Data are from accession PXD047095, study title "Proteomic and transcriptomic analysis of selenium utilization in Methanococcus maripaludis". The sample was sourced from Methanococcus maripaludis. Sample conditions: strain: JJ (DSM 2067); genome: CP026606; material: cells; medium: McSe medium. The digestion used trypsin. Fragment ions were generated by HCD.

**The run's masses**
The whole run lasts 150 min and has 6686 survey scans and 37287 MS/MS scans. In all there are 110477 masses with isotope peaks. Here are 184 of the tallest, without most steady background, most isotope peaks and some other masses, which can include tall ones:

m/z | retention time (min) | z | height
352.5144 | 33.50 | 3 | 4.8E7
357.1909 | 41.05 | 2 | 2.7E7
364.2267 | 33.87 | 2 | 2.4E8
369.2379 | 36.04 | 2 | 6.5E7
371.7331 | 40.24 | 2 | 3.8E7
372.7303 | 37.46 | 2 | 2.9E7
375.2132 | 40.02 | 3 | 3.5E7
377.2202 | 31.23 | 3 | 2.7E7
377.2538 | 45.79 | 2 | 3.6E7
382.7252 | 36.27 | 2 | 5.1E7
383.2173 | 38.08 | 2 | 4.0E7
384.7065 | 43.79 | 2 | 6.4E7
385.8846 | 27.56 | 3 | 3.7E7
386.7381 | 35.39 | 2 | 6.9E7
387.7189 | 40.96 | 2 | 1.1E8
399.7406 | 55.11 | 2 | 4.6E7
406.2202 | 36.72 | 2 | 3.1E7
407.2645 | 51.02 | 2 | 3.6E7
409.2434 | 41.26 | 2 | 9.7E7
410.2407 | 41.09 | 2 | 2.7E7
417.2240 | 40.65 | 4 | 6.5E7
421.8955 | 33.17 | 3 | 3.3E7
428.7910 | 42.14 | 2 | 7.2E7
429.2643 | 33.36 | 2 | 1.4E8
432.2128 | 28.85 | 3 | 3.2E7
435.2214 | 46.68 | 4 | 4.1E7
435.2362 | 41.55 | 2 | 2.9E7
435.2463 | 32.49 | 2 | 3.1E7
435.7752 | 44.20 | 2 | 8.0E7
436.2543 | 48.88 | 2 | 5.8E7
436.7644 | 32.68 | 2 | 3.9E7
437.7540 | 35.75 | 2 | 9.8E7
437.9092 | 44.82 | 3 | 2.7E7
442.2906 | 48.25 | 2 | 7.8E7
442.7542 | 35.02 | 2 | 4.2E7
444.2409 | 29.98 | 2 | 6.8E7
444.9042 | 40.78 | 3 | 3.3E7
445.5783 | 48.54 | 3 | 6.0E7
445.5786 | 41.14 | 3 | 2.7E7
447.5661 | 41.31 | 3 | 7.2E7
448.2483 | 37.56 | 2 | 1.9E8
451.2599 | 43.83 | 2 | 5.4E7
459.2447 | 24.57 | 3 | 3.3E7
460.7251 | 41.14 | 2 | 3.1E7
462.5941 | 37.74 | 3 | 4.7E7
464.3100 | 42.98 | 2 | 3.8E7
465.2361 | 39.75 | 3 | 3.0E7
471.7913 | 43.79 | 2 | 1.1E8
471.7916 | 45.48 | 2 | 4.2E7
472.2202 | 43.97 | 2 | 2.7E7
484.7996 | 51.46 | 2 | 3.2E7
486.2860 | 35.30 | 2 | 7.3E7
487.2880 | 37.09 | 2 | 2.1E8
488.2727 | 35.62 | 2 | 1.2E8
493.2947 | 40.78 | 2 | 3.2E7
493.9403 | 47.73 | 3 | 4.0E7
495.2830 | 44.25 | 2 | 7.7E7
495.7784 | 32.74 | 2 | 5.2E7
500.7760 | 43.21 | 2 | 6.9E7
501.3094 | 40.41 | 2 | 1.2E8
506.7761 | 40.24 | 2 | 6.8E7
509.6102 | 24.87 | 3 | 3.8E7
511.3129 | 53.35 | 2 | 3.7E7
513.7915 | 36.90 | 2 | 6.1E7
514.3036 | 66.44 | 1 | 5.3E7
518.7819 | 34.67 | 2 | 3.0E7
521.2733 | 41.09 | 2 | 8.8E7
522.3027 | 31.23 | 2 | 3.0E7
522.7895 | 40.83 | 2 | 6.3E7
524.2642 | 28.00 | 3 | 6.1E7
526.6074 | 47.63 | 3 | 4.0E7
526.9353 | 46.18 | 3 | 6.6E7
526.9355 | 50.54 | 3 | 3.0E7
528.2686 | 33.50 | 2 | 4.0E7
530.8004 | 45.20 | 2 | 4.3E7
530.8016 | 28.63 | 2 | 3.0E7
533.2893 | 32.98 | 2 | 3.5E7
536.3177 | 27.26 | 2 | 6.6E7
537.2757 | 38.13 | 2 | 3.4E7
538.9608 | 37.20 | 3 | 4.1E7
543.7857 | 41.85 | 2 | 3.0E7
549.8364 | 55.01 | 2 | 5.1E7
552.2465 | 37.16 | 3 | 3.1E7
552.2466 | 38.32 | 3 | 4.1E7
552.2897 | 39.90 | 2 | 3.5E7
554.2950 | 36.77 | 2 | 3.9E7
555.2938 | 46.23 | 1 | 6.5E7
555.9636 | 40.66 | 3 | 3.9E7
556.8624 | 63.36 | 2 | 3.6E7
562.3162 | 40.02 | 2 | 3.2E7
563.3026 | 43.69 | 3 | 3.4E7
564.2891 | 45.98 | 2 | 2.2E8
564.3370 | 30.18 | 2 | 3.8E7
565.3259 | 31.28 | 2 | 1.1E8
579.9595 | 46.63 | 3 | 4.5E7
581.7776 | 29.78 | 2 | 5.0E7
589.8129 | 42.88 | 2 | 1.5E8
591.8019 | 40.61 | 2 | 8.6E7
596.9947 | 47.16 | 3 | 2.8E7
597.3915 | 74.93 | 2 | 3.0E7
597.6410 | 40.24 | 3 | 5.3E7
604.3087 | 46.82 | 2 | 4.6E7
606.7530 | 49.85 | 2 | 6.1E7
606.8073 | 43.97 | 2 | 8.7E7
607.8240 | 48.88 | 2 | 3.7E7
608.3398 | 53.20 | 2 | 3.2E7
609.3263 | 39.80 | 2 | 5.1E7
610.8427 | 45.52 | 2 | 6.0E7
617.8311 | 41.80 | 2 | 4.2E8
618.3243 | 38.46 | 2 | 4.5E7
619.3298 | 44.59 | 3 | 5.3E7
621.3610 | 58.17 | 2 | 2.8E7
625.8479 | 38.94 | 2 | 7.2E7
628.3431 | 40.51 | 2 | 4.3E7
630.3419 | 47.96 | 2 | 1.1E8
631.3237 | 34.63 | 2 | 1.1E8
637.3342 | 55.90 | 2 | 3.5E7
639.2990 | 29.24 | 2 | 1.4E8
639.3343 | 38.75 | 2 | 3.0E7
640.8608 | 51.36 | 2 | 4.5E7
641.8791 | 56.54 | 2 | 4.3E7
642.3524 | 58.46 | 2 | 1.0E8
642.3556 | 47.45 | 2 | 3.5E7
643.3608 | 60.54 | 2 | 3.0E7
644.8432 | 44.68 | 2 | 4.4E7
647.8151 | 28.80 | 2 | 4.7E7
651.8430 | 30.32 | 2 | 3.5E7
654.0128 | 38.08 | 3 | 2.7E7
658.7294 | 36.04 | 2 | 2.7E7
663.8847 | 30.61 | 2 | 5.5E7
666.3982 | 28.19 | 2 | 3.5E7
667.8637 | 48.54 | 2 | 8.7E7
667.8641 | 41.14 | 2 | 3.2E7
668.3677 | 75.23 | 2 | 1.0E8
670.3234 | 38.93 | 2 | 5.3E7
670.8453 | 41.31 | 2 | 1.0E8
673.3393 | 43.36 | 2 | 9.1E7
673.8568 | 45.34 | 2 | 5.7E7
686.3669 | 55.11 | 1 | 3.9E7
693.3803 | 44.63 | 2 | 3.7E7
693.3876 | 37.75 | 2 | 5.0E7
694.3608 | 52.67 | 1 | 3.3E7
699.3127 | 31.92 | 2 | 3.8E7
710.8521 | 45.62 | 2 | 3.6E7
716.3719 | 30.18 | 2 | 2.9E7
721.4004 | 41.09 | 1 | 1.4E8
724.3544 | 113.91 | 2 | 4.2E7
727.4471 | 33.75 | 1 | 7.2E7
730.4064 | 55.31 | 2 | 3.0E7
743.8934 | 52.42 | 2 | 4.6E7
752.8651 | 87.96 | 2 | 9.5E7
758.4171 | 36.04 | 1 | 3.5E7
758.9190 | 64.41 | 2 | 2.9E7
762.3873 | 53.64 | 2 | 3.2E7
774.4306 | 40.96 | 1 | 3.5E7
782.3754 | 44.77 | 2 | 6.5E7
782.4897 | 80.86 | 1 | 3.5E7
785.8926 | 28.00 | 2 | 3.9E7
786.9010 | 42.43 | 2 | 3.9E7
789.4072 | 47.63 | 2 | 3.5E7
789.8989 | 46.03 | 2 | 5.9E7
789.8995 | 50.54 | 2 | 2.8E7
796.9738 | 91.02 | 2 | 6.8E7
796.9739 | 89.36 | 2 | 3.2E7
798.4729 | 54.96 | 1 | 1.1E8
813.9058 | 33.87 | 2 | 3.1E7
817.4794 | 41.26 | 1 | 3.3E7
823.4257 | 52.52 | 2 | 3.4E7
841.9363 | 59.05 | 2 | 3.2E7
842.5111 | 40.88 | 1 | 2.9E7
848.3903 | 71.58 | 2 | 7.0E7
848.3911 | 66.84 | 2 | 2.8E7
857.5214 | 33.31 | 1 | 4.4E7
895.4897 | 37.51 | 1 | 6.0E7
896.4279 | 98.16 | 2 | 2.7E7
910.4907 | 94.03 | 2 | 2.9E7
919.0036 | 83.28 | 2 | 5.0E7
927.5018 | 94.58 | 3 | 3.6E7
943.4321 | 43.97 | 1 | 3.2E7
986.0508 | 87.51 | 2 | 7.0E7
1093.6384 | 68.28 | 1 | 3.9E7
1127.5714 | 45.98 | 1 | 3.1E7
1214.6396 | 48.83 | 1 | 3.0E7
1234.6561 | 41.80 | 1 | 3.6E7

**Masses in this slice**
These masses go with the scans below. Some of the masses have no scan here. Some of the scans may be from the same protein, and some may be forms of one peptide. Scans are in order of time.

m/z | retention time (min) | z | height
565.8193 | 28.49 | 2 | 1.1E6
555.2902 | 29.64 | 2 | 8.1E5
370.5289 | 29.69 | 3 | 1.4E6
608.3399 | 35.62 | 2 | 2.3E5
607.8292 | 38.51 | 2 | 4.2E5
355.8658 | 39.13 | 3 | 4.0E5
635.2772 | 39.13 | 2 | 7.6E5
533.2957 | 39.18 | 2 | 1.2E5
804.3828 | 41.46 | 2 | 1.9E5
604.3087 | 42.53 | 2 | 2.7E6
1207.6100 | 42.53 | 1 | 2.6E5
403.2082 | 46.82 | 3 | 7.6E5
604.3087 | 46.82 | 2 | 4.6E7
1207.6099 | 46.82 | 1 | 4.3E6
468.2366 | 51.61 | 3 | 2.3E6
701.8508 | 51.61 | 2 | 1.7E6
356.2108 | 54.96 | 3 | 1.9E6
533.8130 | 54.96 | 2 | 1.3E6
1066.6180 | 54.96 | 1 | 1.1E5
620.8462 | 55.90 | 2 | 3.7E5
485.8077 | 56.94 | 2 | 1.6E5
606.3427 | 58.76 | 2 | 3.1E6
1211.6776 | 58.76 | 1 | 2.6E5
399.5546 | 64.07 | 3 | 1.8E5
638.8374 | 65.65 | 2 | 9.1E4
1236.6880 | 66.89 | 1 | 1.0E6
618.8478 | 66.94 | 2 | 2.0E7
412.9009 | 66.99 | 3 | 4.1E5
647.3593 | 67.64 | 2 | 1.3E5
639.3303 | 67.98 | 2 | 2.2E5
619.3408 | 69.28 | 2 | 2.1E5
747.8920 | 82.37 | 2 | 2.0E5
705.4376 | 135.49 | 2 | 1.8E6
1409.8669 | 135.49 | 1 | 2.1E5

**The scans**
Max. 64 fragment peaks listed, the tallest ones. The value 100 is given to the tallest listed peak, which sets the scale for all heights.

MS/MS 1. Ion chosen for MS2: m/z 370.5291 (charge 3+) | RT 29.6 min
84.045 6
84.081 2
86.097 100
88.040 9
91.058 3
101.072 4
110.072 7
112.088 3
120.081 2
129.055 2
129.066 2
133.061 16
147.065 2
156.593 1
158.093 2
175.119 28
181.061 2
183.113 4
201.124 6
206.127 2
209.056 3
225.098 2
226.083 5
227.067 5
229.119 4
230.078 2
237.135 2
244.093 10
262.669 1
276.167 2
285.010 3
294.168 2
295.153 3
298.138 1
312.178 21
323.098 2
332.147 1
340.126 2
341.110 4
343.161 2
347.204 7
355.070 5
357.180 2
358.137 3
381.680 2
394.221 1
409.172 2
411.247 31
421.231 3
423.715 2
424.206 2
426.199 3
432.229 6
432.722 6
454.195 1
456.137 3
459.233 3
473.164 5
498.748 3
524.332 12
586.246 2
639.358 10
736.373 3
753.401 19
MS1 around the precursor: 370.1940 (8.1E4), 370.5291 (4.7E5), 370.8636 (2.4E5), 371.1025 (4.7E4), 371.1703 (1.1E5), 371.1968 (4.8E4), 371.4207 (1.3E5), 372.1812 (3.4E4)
Putative peptide: IDQNDIVHR
Match confidence: secure
Close rivals: none
From: Thiamine biosynthesis protein ThiF (MMJJ_16020, A0A2L1CCC8)
Assigned peaks: 86.097 -> imm L/I, 411.247 -> y3, 175.119 -> y1, 312.178 -> y2, 753.401 -> y6, 524.332 -> y4, 639.358 -> y5, 244.093 -> int(DQ), 88.040 -> imm D, 110.072 -> imm H, 432.722 -> y7-NH3++, 201.124 -> a2, 432.229 -> y7-H2O++, 84.045 -> imm Q-NH3, 473.164 -> int(DQND), 229.119 -> b2, 101.072 -> imm Q, 295.153 -> y2-NH3, 736.373 -> y6-NH3, 358.137 -> int(DQN), 498.748 -> y8++, 112.088 -> imm R-NH3, 294.168 -> y2-H2O, 586.246 -> b5, 158.093 -> y1-NH3, 206.127 -> y3++, 230.078 -> int(ND), 237.135 -> int(VH), 357.180 -> b3, 343.161 -> int(NDI), 156.593 -> y2++, 262.669 -> y4++, 394.221 -> y3-NH3, 454.195 -> b4-NH3

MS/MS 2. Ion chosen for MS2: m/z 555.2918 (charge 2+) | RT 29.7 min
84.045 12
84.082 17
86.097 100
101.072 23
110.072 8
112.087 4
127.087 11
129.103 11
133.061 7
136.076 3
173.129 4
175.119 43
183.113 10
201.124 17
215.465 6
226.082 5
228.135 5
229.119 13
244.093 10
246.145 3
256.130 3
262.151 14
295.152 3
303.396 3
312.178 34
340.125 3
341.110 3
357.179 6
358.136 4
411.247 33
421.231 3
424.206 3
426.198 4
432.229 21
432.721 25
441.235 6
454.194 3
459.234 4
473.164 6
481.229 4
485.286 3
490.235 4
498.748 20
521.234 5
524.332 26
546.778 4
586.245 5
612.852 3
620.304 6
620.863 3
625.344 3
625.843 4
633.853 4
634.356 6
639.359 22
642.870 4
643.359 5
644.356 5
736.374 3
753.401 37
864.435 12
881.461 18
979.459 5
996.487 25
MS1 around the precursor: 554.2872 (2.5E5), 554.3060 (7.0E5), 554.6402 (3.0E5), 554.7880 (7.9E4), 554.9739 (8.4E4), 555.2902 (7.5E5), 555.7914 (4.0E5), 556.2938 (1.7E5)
Same neutral mass as scan 1, in a different charge state and at about the same time. The peaks in common include that scan's b5, y1, y2, y3, y4, y5, y6 and y8++.
Putative peptide: IDQNDIVHR
Match confidence: secure
Close rivals: none
From: Thiamine biosynthesis protein ThiF (MMJJ_16020, A0A2L1CCC8)
Assigned peaks: 86.097 -> imm L/I, 175.119 -> y1, 753.401 -> y6, 312.178 -> y2, 411.247 -> y3, 524.332 -> y4, 996.487 -> y8, 432.721 -> y7-NH3++, 101.072 -> imm Q, 639.359 -> y5, 432.229 -> y7-H2O++, 498.748 -> y8++, 881.461 -> y7, 201.124 -> a2, 229.119 -> b2, 84.045 -> imm Q-NH3, 864.435 -> y7-NH3, 244.093 -> int(DQ), 110.072 -> imm H, 441.235 -> y7++, 473.164 -> int(DQND), 357.179 -> b3, 979.459 -> y8-NH3, 586.245 -> b5, 358.136 -> int(DQN), 546.778 -> p-NH3++, 112.087 -> imm R-NH3, 490.235 -> y8-NH3++, 736.374 -> y6-NH3, 295.152 -> y2-NH3, 454.194 -> b4-NH3

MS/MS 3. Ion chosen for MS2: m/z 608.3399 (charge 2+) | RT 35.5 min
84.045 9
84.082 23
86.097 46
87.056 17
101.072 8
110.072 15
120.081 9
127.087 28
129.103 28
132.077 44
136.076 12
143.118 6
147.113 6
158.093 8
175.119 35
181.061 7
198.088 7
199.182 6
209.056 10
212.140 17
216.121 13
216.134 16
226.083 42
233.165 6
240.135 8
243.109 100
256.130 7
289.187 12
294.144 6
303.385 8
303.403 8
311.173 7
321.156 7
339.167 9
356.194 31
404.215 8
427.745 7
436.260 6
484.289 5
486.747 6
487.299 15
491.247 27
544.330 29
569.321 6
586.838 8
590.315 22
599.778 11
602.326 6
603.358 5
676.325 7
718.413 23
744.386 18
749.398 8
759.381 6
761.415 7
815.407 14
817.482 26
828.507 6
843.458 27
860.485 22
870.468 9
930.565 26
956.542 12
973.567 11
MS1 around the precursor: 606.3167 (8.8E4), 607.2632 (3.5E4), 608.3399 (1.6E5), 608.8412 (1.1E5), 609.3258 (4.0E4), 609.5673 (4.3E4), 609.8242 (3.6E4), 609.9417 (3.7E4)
Putative peptide: NQIVK[Carbamyl]VSDAAK
Match confidence: probable
Close rivals: none
From: Small ribosomal subunit protein eS4 (rps4e, P62428)
Assigned peaks: 243.109 -> b2, 86.097 -> imm L/I, 226.083 -> b2-NH3, 356.194 -> b3, 129.103 -> y1-H2O, 491.247 -> y5, 843.458 -> y8-NH3, 84.082 -> imm K-NH3, 860.485 -> y8, 590.315 -> y6, 744.386 -> y7-NH3, 87.056 -> a1, 956.542 -> y9-NH3, 289.187 -> y3, 973.567 -> y9, 84.045 -> imm Q-NH3, 339.167 -> b3-NH3, 101.072 -> imm Q, 404.215 -> y4, 761.415 -> y7, 147.113 -> y1

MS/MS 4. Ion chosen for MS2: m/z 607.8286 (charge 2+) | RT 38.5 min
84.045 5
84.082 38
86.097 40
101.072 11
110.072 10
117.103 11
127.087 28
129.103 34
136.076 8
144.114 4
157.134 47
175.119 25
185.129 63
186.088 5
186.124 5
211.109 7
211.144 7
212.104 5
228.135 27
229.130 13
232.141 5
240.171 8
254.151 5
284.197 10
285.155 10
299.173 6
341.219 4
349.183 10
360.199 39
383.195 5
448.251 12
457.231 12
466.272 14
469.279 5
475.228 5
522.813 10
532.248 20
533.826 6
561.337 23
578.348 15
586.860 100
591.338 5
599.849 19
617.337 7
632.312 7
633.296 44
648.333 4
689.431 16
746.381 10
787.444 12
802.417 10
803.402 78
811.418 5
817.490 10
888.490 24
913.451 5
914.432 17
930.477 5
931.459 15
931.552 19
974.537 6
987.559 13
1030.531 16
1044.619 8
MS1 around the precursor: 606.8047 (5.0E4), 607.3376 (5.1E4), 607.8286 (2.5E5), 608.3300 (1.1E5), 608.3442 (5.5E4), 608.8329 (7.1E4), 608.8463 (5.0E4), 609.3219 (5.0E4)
Putative peptide: AIVQGITGN[Deamidated]QGR
Match confidence: probable
Close rivals: AIVQGITGNQ[Deamidated]GR (outside chance)
From: Succinate--CoA ligase [ADP-forming] subunit alpha (sucD, A0A8T4H065)
Assigned peaks for the leading candidate: 803.402 -> y8, 185.129 -> b2, 157.134 -> a2, 633.296 -> y6, 86.097 -> imm L/I, 360.199 -> y3, 228.135 -> int(VQ), 175.119 -> y1, 532.248 -> y5, 914.432 -> y9-NH3, 1030.531 -> y10, 931.459 -> y9, 457.231 -> y9-H2O++, 101.072 -> imm Q, 746.381 -> y7, 284.197 -> b3, 285.155 -> int(VQG), 299.173 -> int(QGI), 84.045 -> imm Q-NH3, 913.451 -> y9-H2O, 232.141 -> y2, 186.088 -> int(QG), 469.279 -> b5, 475.228 -> y4, 341.219 -> int(IVQ)

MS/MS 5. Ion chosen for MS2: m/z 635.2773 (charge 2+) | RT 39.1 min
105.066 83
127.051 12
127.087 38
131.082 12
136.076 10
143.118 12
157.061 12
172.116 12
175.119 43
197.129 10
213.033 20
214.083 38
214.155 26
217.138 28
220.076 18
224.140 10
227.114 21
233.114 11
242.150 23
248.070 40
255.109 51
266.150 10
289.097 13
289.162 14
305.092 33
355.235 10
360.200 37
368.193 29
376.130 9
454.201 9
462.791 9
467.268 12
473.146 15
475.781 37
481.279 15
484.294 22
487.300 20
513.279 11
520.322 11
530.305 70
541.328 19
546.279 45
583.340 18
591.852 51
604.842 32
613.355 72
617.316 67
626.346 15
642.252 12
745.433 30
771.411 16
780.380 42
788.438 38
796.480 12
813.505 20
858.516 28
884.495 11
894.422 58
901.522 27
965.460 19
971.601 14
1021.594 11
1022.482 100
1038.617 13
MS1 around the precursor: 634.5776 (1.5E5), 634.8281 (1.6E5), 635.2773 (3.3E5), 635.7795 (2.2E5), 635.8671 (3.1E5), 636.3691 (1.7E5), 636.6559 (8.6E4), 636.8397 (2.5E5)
Putative peptide: SC[Carbamidomethyl]GANYAWANR
Match confidence: secure
Close rivals: none
From: tRNA-splicing ligase RtcB (rtcB, Q6LXF9)
Assigned peaks: 1022.482 -> y9, 617.316 -> y5, 894.422 -> y7, 546.279 -> y4, 175.119 -> y1, 780.380 -> y6, 248.070 -> b2, 360.200 -> y3, 305.092 -> b3, 965.460 -> y8, 220.076 -> a2, 473.146 -> b5-NH3, 289.162 -> y2, 289.097 -> int(C[Carbamidomethyl]GA), 136.076 -> imm Y, 376.130 -> b4

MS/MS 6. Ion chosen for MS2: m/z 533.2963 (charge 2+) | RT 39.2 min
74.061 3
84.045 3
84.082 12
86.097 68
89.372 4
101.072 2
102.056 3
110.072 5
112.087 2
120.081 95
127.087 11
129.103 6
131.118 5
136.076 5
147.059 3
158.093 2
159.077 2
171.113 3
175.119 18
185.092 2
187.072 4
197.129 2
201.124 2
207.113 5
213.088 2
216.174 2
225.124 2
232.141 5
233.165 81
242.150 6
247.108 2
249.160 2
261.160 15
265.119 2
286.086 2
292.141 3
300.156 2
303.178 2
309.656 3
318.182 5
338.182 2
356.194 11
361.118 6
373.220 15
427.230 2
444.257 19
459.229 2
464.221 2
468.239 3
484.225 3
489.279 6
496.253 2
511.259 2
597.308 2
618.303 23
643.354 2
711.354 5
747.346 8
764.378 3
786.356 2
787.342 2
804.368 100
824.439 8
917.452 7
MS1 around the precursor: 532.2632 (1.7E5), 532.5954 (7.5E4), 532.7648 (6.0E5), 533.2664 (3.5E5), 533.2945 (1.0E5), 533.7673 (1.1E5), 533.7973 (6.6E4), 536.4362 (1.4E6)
Putative peptide: IQLNLHDGR
Match confidence: probable
Close rivals: none
From: Small ribosomal subunit protein eS4 (rps4e, P62428)
Assigned peaks: 86.097 -> imm L/I, 175.119 -> y1, 824.439 -> y7, 242.150 -> b2, 232.141 -> y2, 110.072 -> imm H, 711.354 -> y6, 84.045 -> imm Q-NH3, 484.225 -> y4, 468.239 -> y8-NH3++, 225.124 -> b2-NH3, 112.087 -> imm R-NH3, 158.093 -> y1-NH3, 101.072 -> imm Q, 597.308 -> y5

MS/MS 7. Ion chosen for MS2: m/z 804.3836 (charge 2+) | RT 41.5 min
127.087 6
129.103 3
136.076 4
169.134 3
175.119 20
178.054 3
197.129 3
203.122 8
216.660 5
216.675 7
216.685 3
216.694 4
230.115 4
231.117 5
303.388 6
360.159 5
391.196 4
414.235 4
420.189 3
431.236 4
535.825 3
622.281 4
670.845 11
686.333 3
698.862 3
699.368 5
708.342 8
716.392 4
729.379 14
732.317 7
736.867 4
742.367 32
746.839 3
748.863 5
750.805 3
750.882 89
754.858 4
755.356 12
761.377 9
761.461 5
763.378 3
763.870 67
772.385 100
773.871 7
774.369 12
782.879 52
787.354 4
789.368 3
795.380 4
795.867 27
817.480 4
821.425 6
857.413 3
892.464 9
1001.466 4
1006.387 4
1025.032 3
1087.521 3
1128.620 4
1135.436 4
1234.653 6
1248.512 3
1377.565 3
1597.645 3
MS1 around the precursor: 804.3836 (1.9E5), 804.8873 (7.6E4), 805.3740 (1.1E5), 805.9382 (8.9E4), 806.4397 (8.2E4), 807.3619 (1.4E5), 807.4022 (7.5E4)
Putative peptide: unidentified

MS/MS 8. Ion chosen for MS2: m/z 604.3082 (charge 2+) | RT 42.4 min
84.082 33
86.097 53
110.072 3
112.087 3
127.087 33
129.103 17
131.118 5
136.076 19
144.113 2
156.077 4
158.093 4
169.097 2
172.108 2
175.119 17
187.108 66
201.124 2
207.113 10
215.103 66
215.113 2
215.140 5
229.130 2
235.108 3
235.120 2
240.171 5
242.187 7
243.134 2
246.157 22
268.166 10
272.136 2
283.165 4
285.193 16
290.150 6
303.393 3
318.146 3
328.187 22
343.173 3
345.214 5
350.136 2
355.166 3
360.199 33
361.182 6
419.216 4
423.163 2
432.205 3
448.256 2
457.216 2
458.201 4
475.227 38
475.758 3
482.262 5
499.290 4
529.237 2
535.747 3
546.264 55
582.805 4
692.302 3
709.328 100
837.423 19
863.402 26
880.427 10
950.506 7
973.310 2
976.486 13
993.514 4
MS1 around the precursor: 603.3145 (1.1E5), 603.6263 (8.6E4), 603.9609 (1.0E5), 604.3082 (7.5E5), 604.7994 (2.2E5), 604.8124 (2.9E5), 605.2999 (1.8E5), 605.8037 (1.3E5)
Putative peptide: DVLK[Carbamyl]YADNAR
Match confidence: probable
Close rivals: none
From: Small ribosomal subunit protein eS4 (rps4e, P62428)
Assigned peaks: 709.328 -> y6, 215.103 -> b2, 187.108 -> a2, 546.264 -> y5, 86.097 -> imm L/I, 475.227 -> y4, 360.199 -> y3, 863.402 -> y7-NH3, 246.157 -> y2, 328.187 -> b3, 136.076 -> imm Y, 175.119 -> y1, 285.193 -> int(LK[Carbamyl]), 976.486 -> y8-NH3, 207.113 -> int(YA-CO), 880.427 -> y7, 482.262 -> b4-NH3, 993.514 -> y8, 499.290 -> b4, 458.201 -> y4-NH3, 158.093 -> y1-NH3, 692.302 -> y6-NH3, 343.173 -> y3-NH3, 235.108 -> int(YA), 112.087 -> imm R-NH3, 355.166 -> y6++, 432.205 -> y7-NH3++, 457.216 -> y4-H2O, 529.237 -> y5-NH3, 229.130 -> y2-NH3, 448.256 -> int(LK[Carbamyl]Y), 350.136 -> int(YAD)

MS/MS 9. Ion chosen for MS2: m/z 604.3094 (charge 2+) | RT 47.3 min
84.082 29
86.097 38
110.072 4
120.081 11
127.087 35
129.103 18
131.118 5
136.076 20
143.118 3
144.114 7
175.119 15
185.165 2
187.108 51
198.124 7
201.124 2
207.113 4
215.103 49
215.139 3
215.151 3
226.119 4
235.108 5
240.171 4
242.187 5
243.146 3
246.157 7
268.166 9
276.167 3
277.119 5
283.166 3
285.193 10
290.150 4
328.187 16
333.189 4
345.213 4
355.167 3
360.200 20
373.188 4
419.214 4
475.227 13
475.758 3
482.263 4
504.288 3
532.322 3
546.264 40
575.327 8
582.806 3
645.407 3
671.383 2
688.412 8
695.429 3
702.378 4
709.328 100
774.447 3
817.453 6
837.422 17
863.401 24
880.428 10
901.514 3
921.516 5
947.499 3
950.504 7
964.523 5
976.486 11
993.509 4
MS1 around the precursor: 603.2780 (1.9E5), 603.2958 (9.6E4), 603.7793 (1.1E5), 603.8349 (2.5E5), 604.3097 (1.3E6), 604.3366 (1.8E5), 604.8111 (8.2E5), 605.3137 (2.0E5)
Same precursor as scan 8, but 5 min later. The peaks in common include scan 8's y2, y3, y4, y5, y6, y6++, y7 and y8.
Putative peptide: DVLK[Carbamyl]YADNAR
Match confidence: probable
Close rivals: none
From: Small ribosomal subunit protein eS4 (rps4e, P62428)
Assigned peaks: 709.328 -> y6, 187.108 -> a2, 215.103 -> b2, 546.264 -> y5, 86.097 -> imm L/I, 863.401 -> y7-NH3, 136.076 -> imm Y, 360.200 -> y3, 328.187 -> b3, 175.119 -> y1, 475.227 -> y4, 976.486 -> y8-NH3, 880.428 -> y7, 285.193 -> int(LK[Carbamyl]), 246.157 -> y2, 235.108 -> int(YA), 207.113 -> int(YA-CO), 482.263 -> b4-NH3, 993.509 -> y8, 355.167 -> y6++

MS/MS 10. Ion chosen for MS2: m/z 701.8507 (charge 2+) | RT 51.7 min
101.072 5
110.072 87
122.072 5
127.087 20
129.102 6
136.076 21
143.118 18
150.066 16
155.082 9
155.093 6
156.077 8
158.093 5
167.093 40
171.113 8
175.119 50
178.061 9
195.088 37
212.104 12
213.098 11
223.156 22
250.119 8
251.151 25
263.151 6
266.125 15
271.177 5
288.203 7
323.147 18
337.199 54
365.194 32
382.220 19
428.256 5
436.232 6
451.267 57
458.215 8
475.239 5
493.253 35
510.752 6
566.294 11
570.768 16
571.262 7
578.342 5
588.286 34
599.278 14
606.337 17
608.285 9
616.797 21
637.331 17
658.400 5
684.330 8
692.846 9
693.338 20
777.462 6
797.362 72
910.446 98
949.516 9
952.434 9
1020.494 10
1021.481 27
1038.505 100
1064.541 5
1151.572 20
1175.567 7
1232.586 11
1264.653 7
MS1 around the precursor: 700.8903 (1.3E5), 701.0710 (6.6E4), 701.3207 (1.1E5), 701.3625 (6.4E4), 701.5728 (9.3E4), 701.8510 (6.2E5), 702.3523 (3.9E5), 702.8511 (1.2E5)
Putative peptide: GLGHQIC[Carbamidomethyl]ADYLR
Match confidence: secure
Close rivals: none
From: tRNA-splicing ligase RtcB (rtcB, Q6LXF9)
Assigned peaks: 1038.505 -> y8, 910.446 -> y7, 110.072 -> imm H, 797.362 -> y6, 451.267 -> y3, 337.199 -> a4, 175.119 -> y1, 167.093 -> int(GH-CO), 195.088 -> int(GH), 493.253 -> b5, 588.286 -> y9++, 365.194 -> b4, 1021.481 -> y8-NH3, 616.797 -> y10++, 136.076 -> imm Y, 693.338 -> p-NH3++, 143.118 -> a2, 323.147 -> int(GHQ), 606.337 -> b6, 637.331 -> y5, 266.125 -> int(HQ), 1232.586 -> y10, 566.294 -> y4, 1020.494 -> y8-H2O, 608.285 -> y10-NH3++, 952.434 -> b9, 692.846 -> p-H2O++, 171.113 -> b2, 288.203 -> y2, 1175.567 -> y9, 436.232 -> int(LGHQ), 510.752 -> y8-H2O++, 158.093 -> y1-NH3, 578.342 -> a6, 475.239 -> b5-H2O, 271.177 -> y2-NH3, 101.072 -> imm Q

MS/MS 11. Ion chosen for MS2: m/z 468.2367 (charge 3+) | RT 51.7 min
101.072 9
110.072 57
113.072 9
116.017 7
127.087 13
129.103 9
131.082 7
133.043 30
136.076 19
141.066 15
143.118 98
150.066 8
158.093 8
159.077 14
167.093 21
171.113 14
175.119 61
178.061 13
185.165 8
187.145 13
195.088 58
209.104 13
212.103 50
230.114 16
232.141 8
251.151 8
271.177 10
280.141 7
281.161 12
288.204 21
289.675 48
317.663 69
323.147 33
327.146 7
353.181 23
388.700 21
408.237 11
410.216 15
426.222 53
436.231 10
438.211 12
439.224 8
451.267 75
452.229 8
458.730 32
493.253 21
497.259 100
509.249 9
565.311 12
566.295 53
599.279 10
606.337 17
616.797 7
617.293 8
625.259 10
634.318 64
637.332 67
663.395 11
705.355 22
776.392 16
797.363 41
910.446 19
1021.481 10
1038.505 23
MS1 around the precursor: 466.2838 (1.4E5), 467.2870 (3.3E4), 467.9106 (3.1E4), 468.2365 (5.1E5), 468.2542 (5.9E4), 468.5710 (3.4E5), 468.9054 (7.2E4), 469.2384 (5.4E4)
Same neutral mass as scan 10, in a different charge state and at about the same time. The peaks in common include scan 10's y2, y3, y4, y5, y6, y7, y8 and y10++.
Putative peptide: GLGHQIC[Carbamidomethyl]ADYLR
Match confidence: secure
Close rivals: none
From: tRNA-splicing ligase RtcB (rtcB, Q6LXF9)
Assigned peaks: 143.118 -> a2, 451.267 -> y3, 637.332 -> y5, 175.119 -> y1, 110.072 -> imm H, 566.295 -> y4, 797.363 -> y6, 323.147 -> int(GHQ), 133.043 -> imm C(cam), 1038.505 -> y8, 493.253 -> b5, 288.204 -> y2, 136.076 -> imm Y, 910.446 -> y7, 606.337 -> b6, 171.113 -> b2, 436.231 -> int(LGHQ), 1021.481 -> y8-NH3, 271.177 -> y2-NH3, 101.072 -> imm Q, 617.293 -> y10++ M+1, 158.093 -> y1-NH3, 616.797 -> y10++

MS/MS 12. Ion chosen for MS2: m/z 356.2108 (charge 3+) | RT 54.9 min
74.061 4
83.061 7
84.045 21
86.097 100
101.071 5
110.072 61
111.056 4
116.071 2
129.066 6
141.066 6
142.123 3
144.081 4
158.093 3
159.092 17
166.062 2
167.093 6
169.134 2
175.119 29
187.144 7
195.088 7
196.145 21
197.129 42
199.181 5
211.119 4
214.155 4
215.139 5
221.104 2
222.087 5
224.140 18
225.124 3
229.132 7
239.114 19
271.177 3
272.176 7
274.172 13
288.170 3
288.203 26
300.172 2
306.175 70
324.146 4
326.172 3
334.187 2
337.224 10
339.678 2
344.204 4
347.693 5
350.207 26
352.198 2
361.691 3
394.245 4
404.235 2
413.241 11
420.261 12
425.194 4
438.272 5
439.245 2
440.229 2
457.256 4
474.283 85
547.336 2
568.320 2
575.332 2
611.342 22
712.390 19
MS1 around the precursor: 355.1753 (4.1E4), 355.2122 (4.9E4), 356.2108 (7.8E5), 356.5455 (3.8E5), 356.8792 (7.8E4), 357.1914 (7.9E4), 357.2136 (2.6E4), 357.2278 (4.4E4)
Putative peptide: QLITHWIR
Match confidence: secure
Close rivals: none
From: tRNA-splicing ligase RtcB (rtcB, Q6LXF9)
Assigned peaks: 86.097 -> imm L/I, 474.283 -> y3, 306.175 -> y4++, 110.072 -> imm H, 197.129 -> int(IT-H2O), 175.119 -> y1, 350.207 -> p-H2O+++, 288.203 -> y2, 611.342 -> y4, 84.045 -> imm Q-NH3, 239.114 -> int(TH), 712.390 -> y5, 224.140 -> b2-H2O, 159.092 -> imm W, 413.241 -> y6++, 337.224 -> b3-H2O, 187.144 -> int(IT-CO), 229.132 -> y3-NH3++, 272.176 -> int(WI-CO), 438.272 -> b4-H2O, 347.693 -> y5-H2O++, 101.071 -> a1, 215.139 -> int(IT), 74.061 -> imm T, 211.119 -> int(TH-CO), 214.155 -> a2, 324.146 -> int(HW), 457.256 -> y3-NH3, 425.194 -> int(THW), 288.170 -> b5-H2O++, 225.124 -> b2-NH3, 158.093 -> y1-NH3, 271.177 -> y2-NH3, 352.198 -> int(ITH), 334.187 -> int(ITH-H2O), 404.235 -> y6-H2O++, 221.104 -> int(TH-H2O), 575.332 -> b5-H2O, 300.172 -> int(WI)

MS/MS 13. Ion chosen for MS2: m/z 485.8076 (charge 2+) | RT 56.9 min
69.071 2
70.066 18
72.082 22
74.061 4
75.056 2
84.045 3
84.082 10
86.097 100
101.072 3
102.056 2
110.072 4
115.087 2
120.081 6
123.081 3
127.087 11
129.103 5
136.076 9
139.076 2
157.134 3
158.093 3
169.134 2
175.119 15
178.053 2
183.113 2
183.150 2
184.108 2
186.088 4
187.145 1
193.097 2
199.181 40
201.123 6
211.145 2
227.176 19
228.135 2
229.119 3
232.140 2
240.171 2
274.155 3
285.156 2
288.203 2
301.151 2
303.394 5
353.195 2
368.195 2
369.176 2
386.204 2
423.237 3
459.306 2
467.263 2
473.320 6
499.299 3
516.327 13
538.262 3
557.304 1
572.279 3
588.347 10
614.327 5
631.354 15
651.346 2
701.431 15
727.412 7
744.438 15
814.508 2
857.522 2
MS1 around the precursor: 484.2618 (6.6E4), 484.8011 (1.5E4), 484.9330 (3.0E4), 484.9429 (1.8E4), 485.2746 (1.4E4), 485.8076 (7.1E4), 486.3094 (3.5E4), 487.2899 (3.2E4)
Putative peptide: ILIDGLK[Carbamyl]R
Match confidence: probable
Close rivals: none
From: Small ribosomal subunit protein eS4 (rps4e, P62428)
Assigned peaks: 86.097 -> imm L/I, 199.181 -> a2, 227.176 -> b2, 744.438 -> y6, 631.354 -> y5, 175.119 -> y1, 516.327 -> y4, 727.412 -> y6-NH3, 201.123 -> int(ID-CO), 614.327 -> y5-NH3, 499.299 -> y4-NH3, 229.119 -> int(ID), 158.093 -> y1-NH3, 857.522 -> y7, 459.306 -> y3

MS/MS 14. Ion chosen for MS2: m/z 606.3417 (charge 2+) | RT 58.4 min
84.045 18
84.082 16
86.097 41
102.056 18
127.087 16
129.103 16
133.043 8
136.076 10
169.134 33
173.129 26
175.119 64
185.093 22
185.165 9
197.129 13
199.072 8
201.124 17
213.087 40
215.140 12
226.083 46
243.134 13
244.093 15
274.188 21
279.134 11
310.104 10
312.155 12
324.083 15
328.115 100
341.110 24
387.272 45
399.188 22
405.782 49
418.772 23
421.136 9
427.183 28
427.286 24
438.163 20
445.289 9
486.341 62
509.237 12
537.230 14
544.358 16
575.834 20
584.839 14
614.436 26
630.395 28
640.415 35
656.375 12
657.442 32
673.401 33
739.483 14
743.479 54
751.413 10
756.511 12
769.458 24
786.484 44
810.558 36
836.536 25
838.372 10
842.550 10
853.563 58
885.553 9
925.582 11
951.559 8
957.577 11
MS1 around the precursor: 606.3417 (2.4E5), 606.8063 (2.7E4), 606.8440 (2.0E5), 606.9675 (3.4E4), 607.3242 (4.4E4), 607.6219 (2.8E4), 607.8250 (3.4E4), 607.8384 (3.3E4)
Putative peptide: ENDPVK[Carbamyl]VLVR
Match confidence: probable
Close rivals: none
From: A-type ATP synthase subunit F (atpF, Q6LYE8)
Assigned peaks: 175.119 -> y1, 486.341 -> y4, 853.563 -> y7, 226.083 -> b2-H2O, 387.272 -> y3, 86.097 -> imm L/I, 640.415 -> y5-NH3, 657.442 -> y5, 836.536 -> y7-NH3, 427.286 -> y7++, 341.110 -> b3-H2O, 418.772 -> y7-NH3++, 274.188 -> y2, 438.163 -> b4-H2O, 102.056 -> a1, 84.045 -> imm E-H2O, 244.093 -> b2, 739.483 -> y6-NH3, 537.230 -> b5-H2O, 756.511 -> y6, 312.155 -> int(DPV), 951.559 -> y8-NH3

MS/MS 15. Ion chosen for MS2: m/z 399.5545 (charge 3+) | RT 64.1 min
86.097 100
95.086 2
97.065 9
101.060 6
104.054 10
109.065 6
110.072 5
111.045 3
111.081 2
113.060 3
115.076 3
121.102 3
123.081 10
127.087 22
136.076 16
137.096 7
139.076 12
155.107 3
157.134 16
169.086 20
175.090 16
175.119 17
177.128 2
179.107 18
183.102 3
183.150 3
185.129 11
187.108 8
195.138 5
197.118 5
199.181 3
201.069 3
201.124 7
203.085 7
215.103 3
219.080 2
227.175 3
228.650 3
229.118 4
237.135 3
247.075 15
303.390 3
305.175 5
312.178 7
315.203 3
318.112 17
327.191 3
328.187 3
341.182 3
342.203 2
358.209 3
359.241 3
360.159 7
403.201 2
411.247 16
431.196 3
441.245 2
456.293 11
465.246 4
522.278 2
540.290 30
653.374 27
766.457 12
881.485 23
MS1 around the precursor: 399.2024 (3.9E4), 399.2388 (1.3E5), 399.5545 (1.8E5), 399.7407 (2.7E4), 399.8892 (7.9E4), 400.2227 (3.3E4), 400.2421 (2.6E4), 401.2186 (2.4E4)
Putative peptide: IAMDLLEVHR
Match confidence: favoured
Close rivals: MALDLLEVHR (outside chance)
From: Thiamine biosynthesis protein ThiF (MMJJ_16020, A0A2L1CCC8), if the peptide is right
Assigned peaks for the leading candidate: 86.097 -> imm L/I, 540.290 -> y4, 653.374 -> y5, 881.485 -> y7, 175.119 -> y1, 318.112 -> int(AMD), 411.247 -> y3, 175.090 -> int(AM-CO), 157.134 -> a2, 247.075 -> int(MD), 766.457 -> y6, 185.129 -> b2, 104.054 -> imm M, 203.085 -> int(AM), 201.124 -> int(DL-CO), 312.178 -> y2, 360.159 -> int(MDL), 110.072 -> imm H, 229.118 -> int(DL), 199.181 -> int(LL-CO), 431.196 -> b4, 227.175 -> int(LL), 327.191 -> y5++, 237.135 -> int(VH), 219.080 -> int(MD-CO), 441.245 -> y7++, 342.203 -> int(DLL), 522.278 -> y4-H2O, 403.201 -> a4

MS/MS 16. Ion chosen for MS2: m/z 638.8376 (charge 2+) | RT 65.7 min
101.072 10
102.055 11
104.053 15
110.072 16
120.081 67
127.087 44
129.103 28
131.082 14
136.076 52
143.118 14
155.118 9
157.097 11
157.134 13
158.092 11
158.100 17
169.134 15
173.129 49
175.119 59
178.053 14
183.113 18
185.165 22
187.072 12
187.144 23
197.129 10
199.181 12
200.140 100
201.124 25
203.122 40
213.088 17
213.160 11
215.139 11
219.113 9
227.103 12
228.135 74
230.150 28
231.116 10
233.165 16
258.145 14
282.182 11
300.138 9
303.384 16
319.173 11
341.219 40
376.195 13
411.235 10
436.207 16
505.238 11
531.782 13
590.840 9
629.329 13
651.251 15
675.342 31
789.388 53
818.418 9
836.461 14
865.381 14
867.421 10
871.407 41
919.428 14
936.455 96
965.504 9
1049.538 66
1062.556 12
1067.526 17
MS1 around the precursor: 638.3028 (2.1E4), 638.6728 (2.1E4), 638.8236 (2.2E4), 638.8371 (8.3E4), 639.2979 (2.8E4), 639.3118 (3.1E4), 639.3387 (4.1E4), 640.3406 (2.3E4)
Putative peptide: NLLFNGIESNR
Match confidence: secure
Close rivals: none
From: Uncharacterized protein (HNP85_001867, A0A8T4CTX5)
Assigned peaks: 200.140 -> a2, 936.455 -> y8, 228.135 -> b2, 120.081 -> imm F, 1049.538 -> y9, 175.119 -> y1, 789.388 -> y7, 341.219 -> b3, 675.342 -> y6, 919.428 -> y8-NH3, 376.195 -> y3, 158.092 -> y1-NH3, 102.055 -> imm E, 505.238 -> y4

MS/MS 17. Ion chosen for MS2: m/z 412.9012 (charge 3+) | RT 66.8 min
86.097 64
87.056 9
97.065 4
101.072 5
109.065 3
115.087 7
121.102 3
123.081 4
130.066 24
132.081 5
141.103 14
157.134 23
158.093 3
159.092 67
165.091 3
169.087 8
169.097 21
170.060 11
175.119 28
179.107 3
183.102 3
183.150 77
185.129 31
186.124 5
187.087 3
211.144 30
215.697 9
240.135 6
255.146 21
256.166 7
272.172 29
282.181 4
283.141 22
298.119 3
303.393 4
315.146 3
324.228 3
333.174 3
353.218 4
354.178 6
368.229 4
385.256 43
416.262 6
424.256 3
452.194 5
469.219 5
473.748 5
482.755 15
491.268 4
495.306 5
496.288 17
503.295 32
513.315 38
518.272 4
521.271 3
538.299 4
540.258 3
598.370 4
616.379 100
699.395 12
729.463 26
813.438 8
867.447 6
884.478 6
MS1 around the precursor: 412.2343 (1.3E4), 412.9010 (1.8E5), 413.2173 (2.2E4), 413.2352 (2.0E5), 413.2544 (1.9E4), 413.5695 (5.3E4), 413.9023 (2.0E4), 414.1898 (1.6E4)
Putative peptide: LAAPANWQLPR
Match confidence: secure
Close rivals: none
From: Small ribosomal subunit protein eS4 (rps4e, P62428)
Assigned peaks: 183.150 -> int(LP-CO), 159.092 -> imm W, 86.097 -> imm L/I, 385.256 -> y3, 513.315 -> y4, 185.129 -> b2, 211.144 -> int(LP), 272.172 -> y2, 175.119 -> y1, 157.134 -> a2, 283.141 -> int(PAN), 255.146 -> y2-NH3, 169.097 -> int(AP), 496.288 -> y4-NH3, 482.755 -> y8-NH3++, 141.103 -> int(AP-CO), 699.395 -> y5, 87.056 -> imm N, 813.438 -> y6, 256.166 -> b3, 354.178 -> int(APAN), 867.447 -> y7-NH3, 884.478 -> y7, 240.135 -> int(AAP), 495.306 -> y4-H2O, 101.072 -> imm Q, 469.219 -> int(PANW), 491.268 -> y8++, 353.218 -> b4, 518.272 -> y9-NH3++, 368.229 -> y3-NH3, 538.299 -> b6, 158.093 -> y1-NH3, 521.271 -> b6-NH3, 315.146 -> int(WQ), 424.256 -> b5

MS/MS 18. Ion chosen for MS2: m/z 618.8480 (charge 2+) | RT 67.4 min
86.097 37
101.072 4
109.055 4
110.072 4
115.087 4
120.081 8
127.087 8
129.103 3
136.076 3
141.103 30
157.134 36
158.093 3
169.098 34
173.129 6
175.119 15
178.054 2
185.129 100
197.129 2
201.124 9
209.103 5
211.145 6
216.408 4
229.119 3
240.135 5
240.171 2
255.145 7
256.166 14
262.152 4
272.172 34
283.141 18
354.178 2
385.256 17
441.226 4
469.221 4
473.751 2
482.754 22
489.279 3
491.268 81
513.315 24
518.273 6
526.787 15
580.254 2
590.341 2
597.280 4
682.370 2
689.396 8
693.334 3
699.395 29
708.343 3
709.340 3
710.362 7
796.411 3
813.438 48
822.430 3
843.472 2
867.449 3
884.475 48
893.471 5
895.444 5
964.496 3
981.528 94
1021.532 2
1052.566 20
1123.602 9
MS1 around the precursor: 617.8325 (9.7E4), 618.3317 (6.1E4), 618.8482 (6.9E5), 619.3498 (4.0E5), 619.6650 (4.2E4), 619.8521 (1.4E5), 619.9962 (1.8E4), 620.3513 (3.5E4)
The same neutral mass as scan 17, in a different charge state. The peaks in common include scan 17's y1, y2, y3, y4, y5, y6, y7 and y8++.
Putative peptide: LAAPANWQLPR
Match confidence: secure
Close rivals: none
From: Small ribosomal subunit protein eS4 (rps4e, P62428)
Assigned peaks: 185.129 -> b2, 981.528 -> y8, 491.268 -> y8++, 884.475 -> y7, 813.438 -> y6, 86.097 -> imm L/I, 157.134 -> a2, 272.172 -> y2, 169.098 -> int(AP), 141.103 -> int(AP-CO), 699.395 -> y5, 513.315 -> y4, 482.754 -> y8-NH3++, 1052.566 -> y9, 283.141 -> int(PAN), 385.256 -> y3, 175.119 -> y1, 526.787 -> y9++, 256.166 -> b3, 1123.602 -> y10, 710.362 -> int(PANWQL), 255.145 -> y2-NH3, 211.145 -> int(LP), 518.273 -> y9-NH3++, 240.135 -> int(AAP), 597.280 -> int(PANWQ), 469.221 -> int(PANW), 101.072 -> imm Q, 867.449 -> y7-NH3, 964.496 -> y8-NH3, 796.411 -> y6-NH3, 158.093 -> y1-NH3, 682.370 -> y5-NH3, 354.178 -> int(APAN)

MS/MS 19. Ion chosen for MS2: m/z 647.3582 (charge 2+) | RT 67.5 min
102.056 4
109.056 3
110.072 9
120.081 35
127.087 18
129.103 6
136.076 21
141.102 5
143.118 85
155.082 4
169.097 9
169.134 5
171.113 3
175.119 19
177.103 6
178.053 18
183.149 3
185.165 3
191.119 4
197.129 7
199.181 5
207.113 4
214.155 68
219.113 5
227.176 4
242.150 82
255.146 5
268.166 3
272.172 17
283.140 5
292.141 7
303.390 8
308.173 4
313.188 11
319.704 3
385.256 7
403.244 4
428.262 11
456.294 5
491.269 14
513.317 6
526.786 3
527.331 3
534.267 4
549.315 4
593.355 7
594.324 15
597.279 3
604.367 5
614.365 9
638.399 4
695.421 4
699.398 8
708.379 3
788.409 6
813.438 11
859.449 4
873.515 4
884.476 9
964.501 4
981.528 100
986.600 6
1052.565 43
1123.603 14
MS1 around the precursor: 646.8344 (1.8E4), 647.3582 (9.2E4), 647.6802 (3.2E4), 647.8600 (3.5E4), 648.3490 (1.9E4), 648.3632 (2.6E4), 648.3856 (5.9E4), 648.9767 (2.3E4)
Compared with scan 17, this peptide measures about 57.02 Da heavier. Shared peaks include scan 17's y1, y2, y3, y4, y5, y6, y7 and y8++. Shifted by that mass: that scan's b2 to 242.150, b3 to 313.188.
Putative peptide: [Carbamidomethyl]-LAAPANWQLPR
Match confidence: favoured
Close rivals: none
From: Small ribosomal subunit protein eS4 (rps4e, P62428), if the peptide is right
Assigned peaks: 981.528 -> y8, 143.118 -> a1, 242.150 -> b2, 214.155 -> a2, 1052.565 -> y9, 175.119 -> y1, 272.172 -> y2, 1123.603 -> y10, 491.269 -> y8++, 313.188 -> b3, 813.438 -> y6, 884.476 -> y7, 169.097 -> int(AP), 699.398 -> y5, 385.256 -> y3, 513.317 -> y4, 255.146 -> y2-NH3, 141.102 -> int(AP-CO), 283.140 -> int(PAN), 964.501 -> y8-NH3, 597.279 -> int(PANWQ), 526.786 -> y9++, 171.113 -> b1

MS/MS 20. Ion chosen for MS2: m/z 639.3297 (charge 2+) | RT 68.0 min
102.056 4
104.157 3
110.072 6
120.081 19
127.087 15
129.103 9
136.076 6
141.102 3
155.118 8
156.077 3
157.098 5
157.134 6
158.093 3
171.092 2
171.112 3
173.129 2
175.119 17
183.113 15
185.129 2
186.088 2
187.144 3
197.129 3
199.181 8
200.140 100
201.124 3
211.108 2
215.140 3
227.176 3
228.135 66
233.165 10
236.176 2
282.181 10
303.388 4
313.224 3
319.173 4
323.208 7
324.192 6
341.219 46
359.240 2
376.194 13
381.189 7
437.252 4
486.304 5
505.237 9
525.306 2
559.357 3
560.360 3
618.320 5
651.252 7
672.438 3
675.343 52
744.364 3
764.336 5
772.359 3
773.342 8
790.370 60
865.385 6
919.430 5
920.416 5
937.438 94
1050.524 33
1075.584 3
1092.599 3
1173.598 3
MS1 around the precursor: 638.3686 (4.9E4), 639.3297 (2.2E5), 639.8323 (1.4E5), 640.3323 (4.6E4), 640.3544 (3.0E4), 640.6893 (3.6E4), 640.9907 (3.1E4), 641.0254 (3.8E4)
Relative to scan 16, the neutral mass is about 0.98 Da heavier. The peaks in common include scan 16's b2, b3, y1, y3, y4 and y6. Shifted by that mass: scan 16's y7 to 790.370, y8 to 937.438, y9 to 1050.524.
Putative peptide: NLLFN[Deamidated]GIESNR
Match confidence: secure
Close rivals: none
From: Uncharacterized protein (HNP85_001867, A0A8T4CTX5)
Assigned peaks: 200.140 -> a2, 937.438 -> y8, 228.135 -> b2, 790.370 -> y7, 675.343 -> y6, 341.219 -> b3, 1050.524 -> y9, 120.081 -> imm F, 175.119 -> y1, 376.194 -> y3, 505.237 -> y4, 199.181 -> int(LL-CO), 773.342 -> y7-NH3, 323.208 -> b3-H2O, 324.192 -> b3-NH3, 920.416 -> y8-NH3, 919.430 -> y8-H2O, 618.320 -> y5, 102.056 -> imm E, 772.359 -> y7-H2O, 313.224 -> a3, 227.176 -> int(LL), 158.093 -> y1-NH3, 171.112 -> int(GI), 211.108 -> b2-NH3

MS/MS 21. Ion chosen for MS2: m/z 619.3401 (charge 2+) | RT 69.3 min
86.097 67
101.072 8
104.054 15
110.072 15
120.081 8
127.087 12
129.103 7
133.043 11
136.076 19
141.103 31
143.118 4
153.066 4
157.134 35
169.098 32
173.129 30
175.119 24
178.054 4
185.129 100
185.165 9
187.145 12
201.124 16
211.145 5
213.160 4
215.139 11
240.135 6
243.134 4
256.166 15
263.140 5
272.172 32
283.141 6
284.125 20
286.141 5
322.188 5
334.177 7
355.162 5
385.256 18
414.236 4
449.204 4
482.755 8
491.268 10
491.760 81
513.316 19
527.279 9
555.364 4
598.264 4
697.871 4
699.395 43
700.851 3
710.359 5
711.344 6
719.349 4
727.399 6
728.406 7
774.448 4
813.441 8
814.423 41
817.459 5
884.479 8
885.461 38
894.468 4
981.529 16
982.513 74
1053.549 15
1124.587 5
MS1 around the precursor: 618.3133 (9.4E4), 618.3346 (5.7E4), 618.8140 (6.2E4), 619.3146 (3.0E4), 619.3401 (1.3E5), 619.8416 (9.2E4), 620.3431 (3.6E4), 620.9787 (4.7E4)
Compared with scan 17, this peptide measures about 0.98 Da heavier. The peaks in common include scan 17's b2, b3, y1, y2, y3, y4 and y5. Shifted by that mass, divided by the ion's charge: scan 17's y6 to 814.423, y7 to 885.461, y8++ to 491.760.
Putative peptide: LAAPAN[Deamidated]WQLPR
Match confidence: secure
Close rivals: none
From: Small ribosomal subunit protein eS4 (rps4e, P62428)
Assigned peaks: 185.129 -> b2, 491.760 -> y8++, 982.513 -> y8, 86.097 -> imm L/I, 699.395 -> y5, 814.423 -> y6, 885.461 -> y7, 157.134 -> a2, 272.172 -> y2, 169.098 -> int(AP), 141.103 -> int(AP-CO), 175.119 -> y1, 284.125 -> int(PAN[Deamidated]), 513.316 -> y4, 385.256 -> y3, 1053.549 -> y9, 256.166 -> b3, 527.279 -> y9++, 101.072 -> imm Q, 711.344 -> int(PAN[Deamidated]WQL), 240.135 -> int(AAP), 1124.587 -> y10, 355.162 -> int(APAN[Deamidated]), 211.145 -> int(LP), 598.264 -> int(PAN[Deamidated]WQ)

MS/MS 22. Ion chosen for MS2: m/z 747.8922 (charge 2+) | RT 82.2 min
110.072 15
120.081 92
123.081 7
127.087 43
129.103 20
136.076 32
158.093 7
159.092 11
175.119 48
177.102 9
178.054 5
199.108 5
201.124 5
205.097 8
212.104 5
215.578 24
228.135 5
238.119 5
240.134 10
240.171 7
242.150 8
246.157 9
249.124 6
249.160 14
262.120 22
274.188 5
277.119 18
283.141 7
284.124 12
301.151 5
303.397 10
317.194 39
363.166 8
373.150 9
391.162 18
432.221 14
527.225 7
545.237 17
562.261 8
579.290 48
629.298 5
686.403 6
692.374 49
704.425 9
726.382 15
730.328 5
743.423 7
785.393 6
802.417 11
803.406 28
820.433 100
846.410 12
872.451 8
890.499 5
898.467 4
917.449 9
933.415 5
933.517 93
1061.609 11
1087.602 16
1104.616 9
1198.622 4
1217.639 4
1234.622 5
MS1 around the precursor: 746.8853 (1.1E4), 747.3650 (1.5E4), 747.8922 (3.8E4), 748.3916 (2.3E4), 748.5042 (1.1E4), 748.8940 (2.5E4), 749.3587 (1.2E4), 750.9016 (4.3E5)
Putative peptide: GGFEK[Carbamyl]IQIFDAAR
Match confidence: uncertain
Close rivals: GGFEK[Carbamyl]LQIFDAAR (uncertain)
From: Thiamine biosynthesis protein ThiF (MMJJ_16020, A0A2L1CCC8)
Assigned peaks for the leading candidate: 820.433 -> y7, 933.517 -> y8, 120.081 -> imm F, 692.374 -> y6, 579.290 -> y5, 175.119 -> y1, 317.194 -> y3, 803.406 -> b7, 262.120 -> b3, 277.119 -> int(FE), 391.162 -> b4, 545.237 -> b5-NH3, 1087.602 -> y9-NH3, 432.221 -> y4, 802.417 -> y7-H2O, 1104.616 -> y9, 373.150 -> b4-H2O, 246.157 -> y2, 177.102 -> int(GF-CO), 562.261 -> b5, 242.150 -> int(IQ), 205.097 -> int(GF), 363.166 -> a4, 283.141 -> int(EK[Carbamyl]-H2O), 158.093 -> y1-NH3, 785.393 -> b7-H2O, 249.124 -> int(FE-CO), 301.151 -> int(EK[Carbamyl])

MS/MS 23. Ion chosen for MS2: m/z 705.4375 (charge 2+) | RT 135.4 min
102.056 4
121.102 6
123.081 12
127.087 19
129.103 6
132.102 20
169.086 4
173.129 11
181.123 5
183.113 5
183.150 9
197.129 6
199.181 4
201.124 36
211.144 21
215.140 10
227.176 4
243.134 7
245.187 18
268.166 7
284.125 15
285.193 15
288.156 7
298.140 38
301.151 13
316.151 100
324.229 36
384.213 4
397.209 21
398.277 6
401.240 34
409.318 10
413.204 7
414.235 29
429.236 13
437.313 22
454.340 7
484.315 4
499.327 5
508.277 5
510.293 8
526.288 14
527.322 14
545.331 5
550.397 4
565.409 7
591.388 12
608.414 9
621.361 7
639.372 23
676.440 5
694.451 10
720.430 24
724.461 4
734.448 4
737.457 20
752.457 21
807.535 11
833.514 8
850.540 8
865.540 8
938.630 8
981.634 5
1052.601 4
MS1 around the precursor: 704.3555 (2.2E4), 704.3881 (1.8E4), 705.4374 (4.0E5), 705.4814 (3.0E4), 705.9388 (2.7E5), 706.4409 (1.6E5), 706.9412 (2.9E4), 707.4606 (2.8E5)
Putative peptide: ISDIPLLLK[Carbamyl]EII
Match confidence: probable
Close rivals: none
From: Succinate--CoA ligase [ADP-forming] subunit alpha (sucD, A0A8T4H065)
Assigned peaks: 316.151 -> b3, 298.140 -> b3-H2O, 201.124 -> b2, 324.229 -> int(IPL), 401.240 -> a4, 414.235 -> int(LK[Carbamyl]E), 639.372 -> b6, 437.313 -> int(IPLL), 752.457 -> b7, 211.144 -> int(IP), 132.102 -> y1, 737.457 -> int(PLLLK[Carbamyl]E), 245.187 -> y2, 285.193 -> int(LK[Carbamyl]), 526.288 -> b5, 527.322 -> y4-H2O, 301.151 -> int(K[Carbamyl]E), 429.236 -> b4, 173.129 -> a2, 215.140 -> int(EI-CO), 608.414 -> int(PLLLK[Carbamyl]), 183.150 -> int(IP-CO), 865.540 -> b8, 413.204 -> int(SDIP), 288.156 -> a3, 621.361 -> b6-H2O, 243.134 -> int(EI), 398.277 -> int(LLK[Carbamyl]), 981.634 -> y8, 545.331 -> y4, 508.277 -> b5-H2O, 183.113 -> b2-H2O, 227.176 -> y2-H2O, 734.448 -> b7-H2O, 102.056 -> imm E, 724.461 -> a7

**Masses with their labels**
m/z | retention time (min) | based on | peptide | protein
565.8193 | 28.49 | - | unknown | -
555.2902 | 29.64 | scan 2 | IDQNDIVHR | Thiamine biosynthesis protein ThiF (A0A2L1CCC8)
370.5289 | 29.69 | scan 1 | IDQNDIVHR | Thiamine biosynthesis protein ThiF (A0A2L1CCC8)
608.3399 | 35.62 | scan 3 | NQIVK[Carbamyl]VSDAAK | rps4e
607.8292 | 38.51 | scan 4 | AIVQGITGN[Deamidated]QGR (site uncertain) | sucD
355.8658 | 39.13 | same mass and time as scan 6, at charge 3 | IQLNLHDGR | rps4e
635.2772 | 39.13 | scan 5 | SC[Carbamidomethyl]GANYAWANR | rtcB
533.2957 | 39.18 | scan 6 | IQLNLHDGR | rps4e
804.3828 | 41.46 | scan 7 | unknown | -
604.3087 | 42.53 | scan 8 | DVLK[Carbamyl]YADNAR | rps4e
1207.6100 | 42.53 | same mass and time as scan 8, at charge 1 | DVLK[Carbamyl]YADNAR | rps4e
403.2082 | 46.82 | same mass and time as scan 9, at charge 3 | DVLK[Carbamyl]YADNAR | rps4e
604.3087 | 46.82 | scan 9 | DVLK[Carbamyl]YADNAR | rps4e
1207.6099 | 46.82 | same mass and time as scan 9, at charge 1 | DVLK[Carbamyl]YADNAR | rps4e
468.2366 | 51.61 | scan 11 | GLGHQIC[Carbamidomethyl]ADYLR | rtcB
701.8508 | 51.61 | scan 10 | GLGHQIC[Carbamidomethyl]ADYLR | rtcB
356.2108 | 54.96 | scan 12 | QLITHWIR | rtcB
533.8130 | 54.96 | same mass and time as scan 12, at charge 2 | QLITHWIR | rtcB
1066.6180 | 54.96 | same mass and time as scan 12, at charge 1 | QLITHWIR | rtcB
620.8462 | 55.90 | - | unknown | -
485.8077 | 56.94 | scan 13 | ILIDGLK[Carbamyl]R | rps4e
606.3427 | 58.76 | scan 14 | ENDPVK[Carbamyl]VLVR | atpF
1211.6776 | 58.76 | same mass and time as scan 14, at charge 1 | ENDPVK[Carbamyl]VLVR | atpF
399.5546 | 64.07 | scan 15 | IAMDLLEVHR (uncertain) | Thiamine biosynthesis protein ThiF (A0A2L1CCC8), if the peptide is right
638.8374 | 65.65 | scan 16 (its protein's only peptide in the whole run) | NLLFNGIESNR | Uncharacterized protein (A0A8T4CTX5) (rests on one peptide)
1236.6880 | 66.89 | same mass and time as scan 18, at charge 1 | LAAPANWQLPR | rps4e
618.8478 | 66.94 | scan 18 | LAAPANWQLPR | rps4e
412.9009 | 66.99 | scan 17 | LAAPANWQLPR | rps4e
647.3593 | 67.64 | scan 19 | [Carbamidomethyl]-LAAPANWQLPR (uncertain) | rps4e, if the peptide is right
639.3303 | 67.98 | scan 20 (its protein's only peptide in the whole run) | NLLFN[Deamidated]GIESNR | Uncharacterized protein (A0A8T4CTX5) (rests on one peptide)
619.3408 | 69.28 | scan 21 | LAAPAN[Deamidated]WQLPR | rps4e
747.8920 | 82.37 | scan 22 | GGFEK[Carbamyl]IQIFDAAR (I or L uncertain) | Thiamine biosynthesis protein ThiF (A0A2L1CCC8)
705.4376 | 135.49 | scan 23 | ISDIPLLLK[Carbamyl]EII | sucD
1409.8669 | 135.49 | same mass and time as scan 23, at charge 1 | ISDIPLLLK[Carbamyl]EII | sucD

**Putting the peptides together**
- Scans 1, 2 and 22: 2 peptides of Thiamine biosynthesis protein ThiF (MMJJ_16020, A0A2L1CCC8). These scans cover residues 51-72 of its 217 residues. Scan 15 may belong here too.
- Scans 3, 6, 8, 9, 13, 17, 18 and 21: 5 peptides of Small ribosomal subunit protein eS4 (rps4e, P62428). These scans cover residues 13-23, 51-60, 71-78 and 136-155 of its 244 residues. Scan 19 may belong here too.
- Scans 4 and 23: 2 peptides of Succinate--CoA ligase [ADP-forming] subunit alpha (sucD, A0A8T4H065). These scans cover residues 11-22 and 277-288 of its 288 residues.
- Scans 5, 10, 11 and 12: 3 peptides of tRNA-splicing ligase RtcB (rtcB, Q6LXF9). These scans cover residues 239-250 and 286-304 of its 480 residues.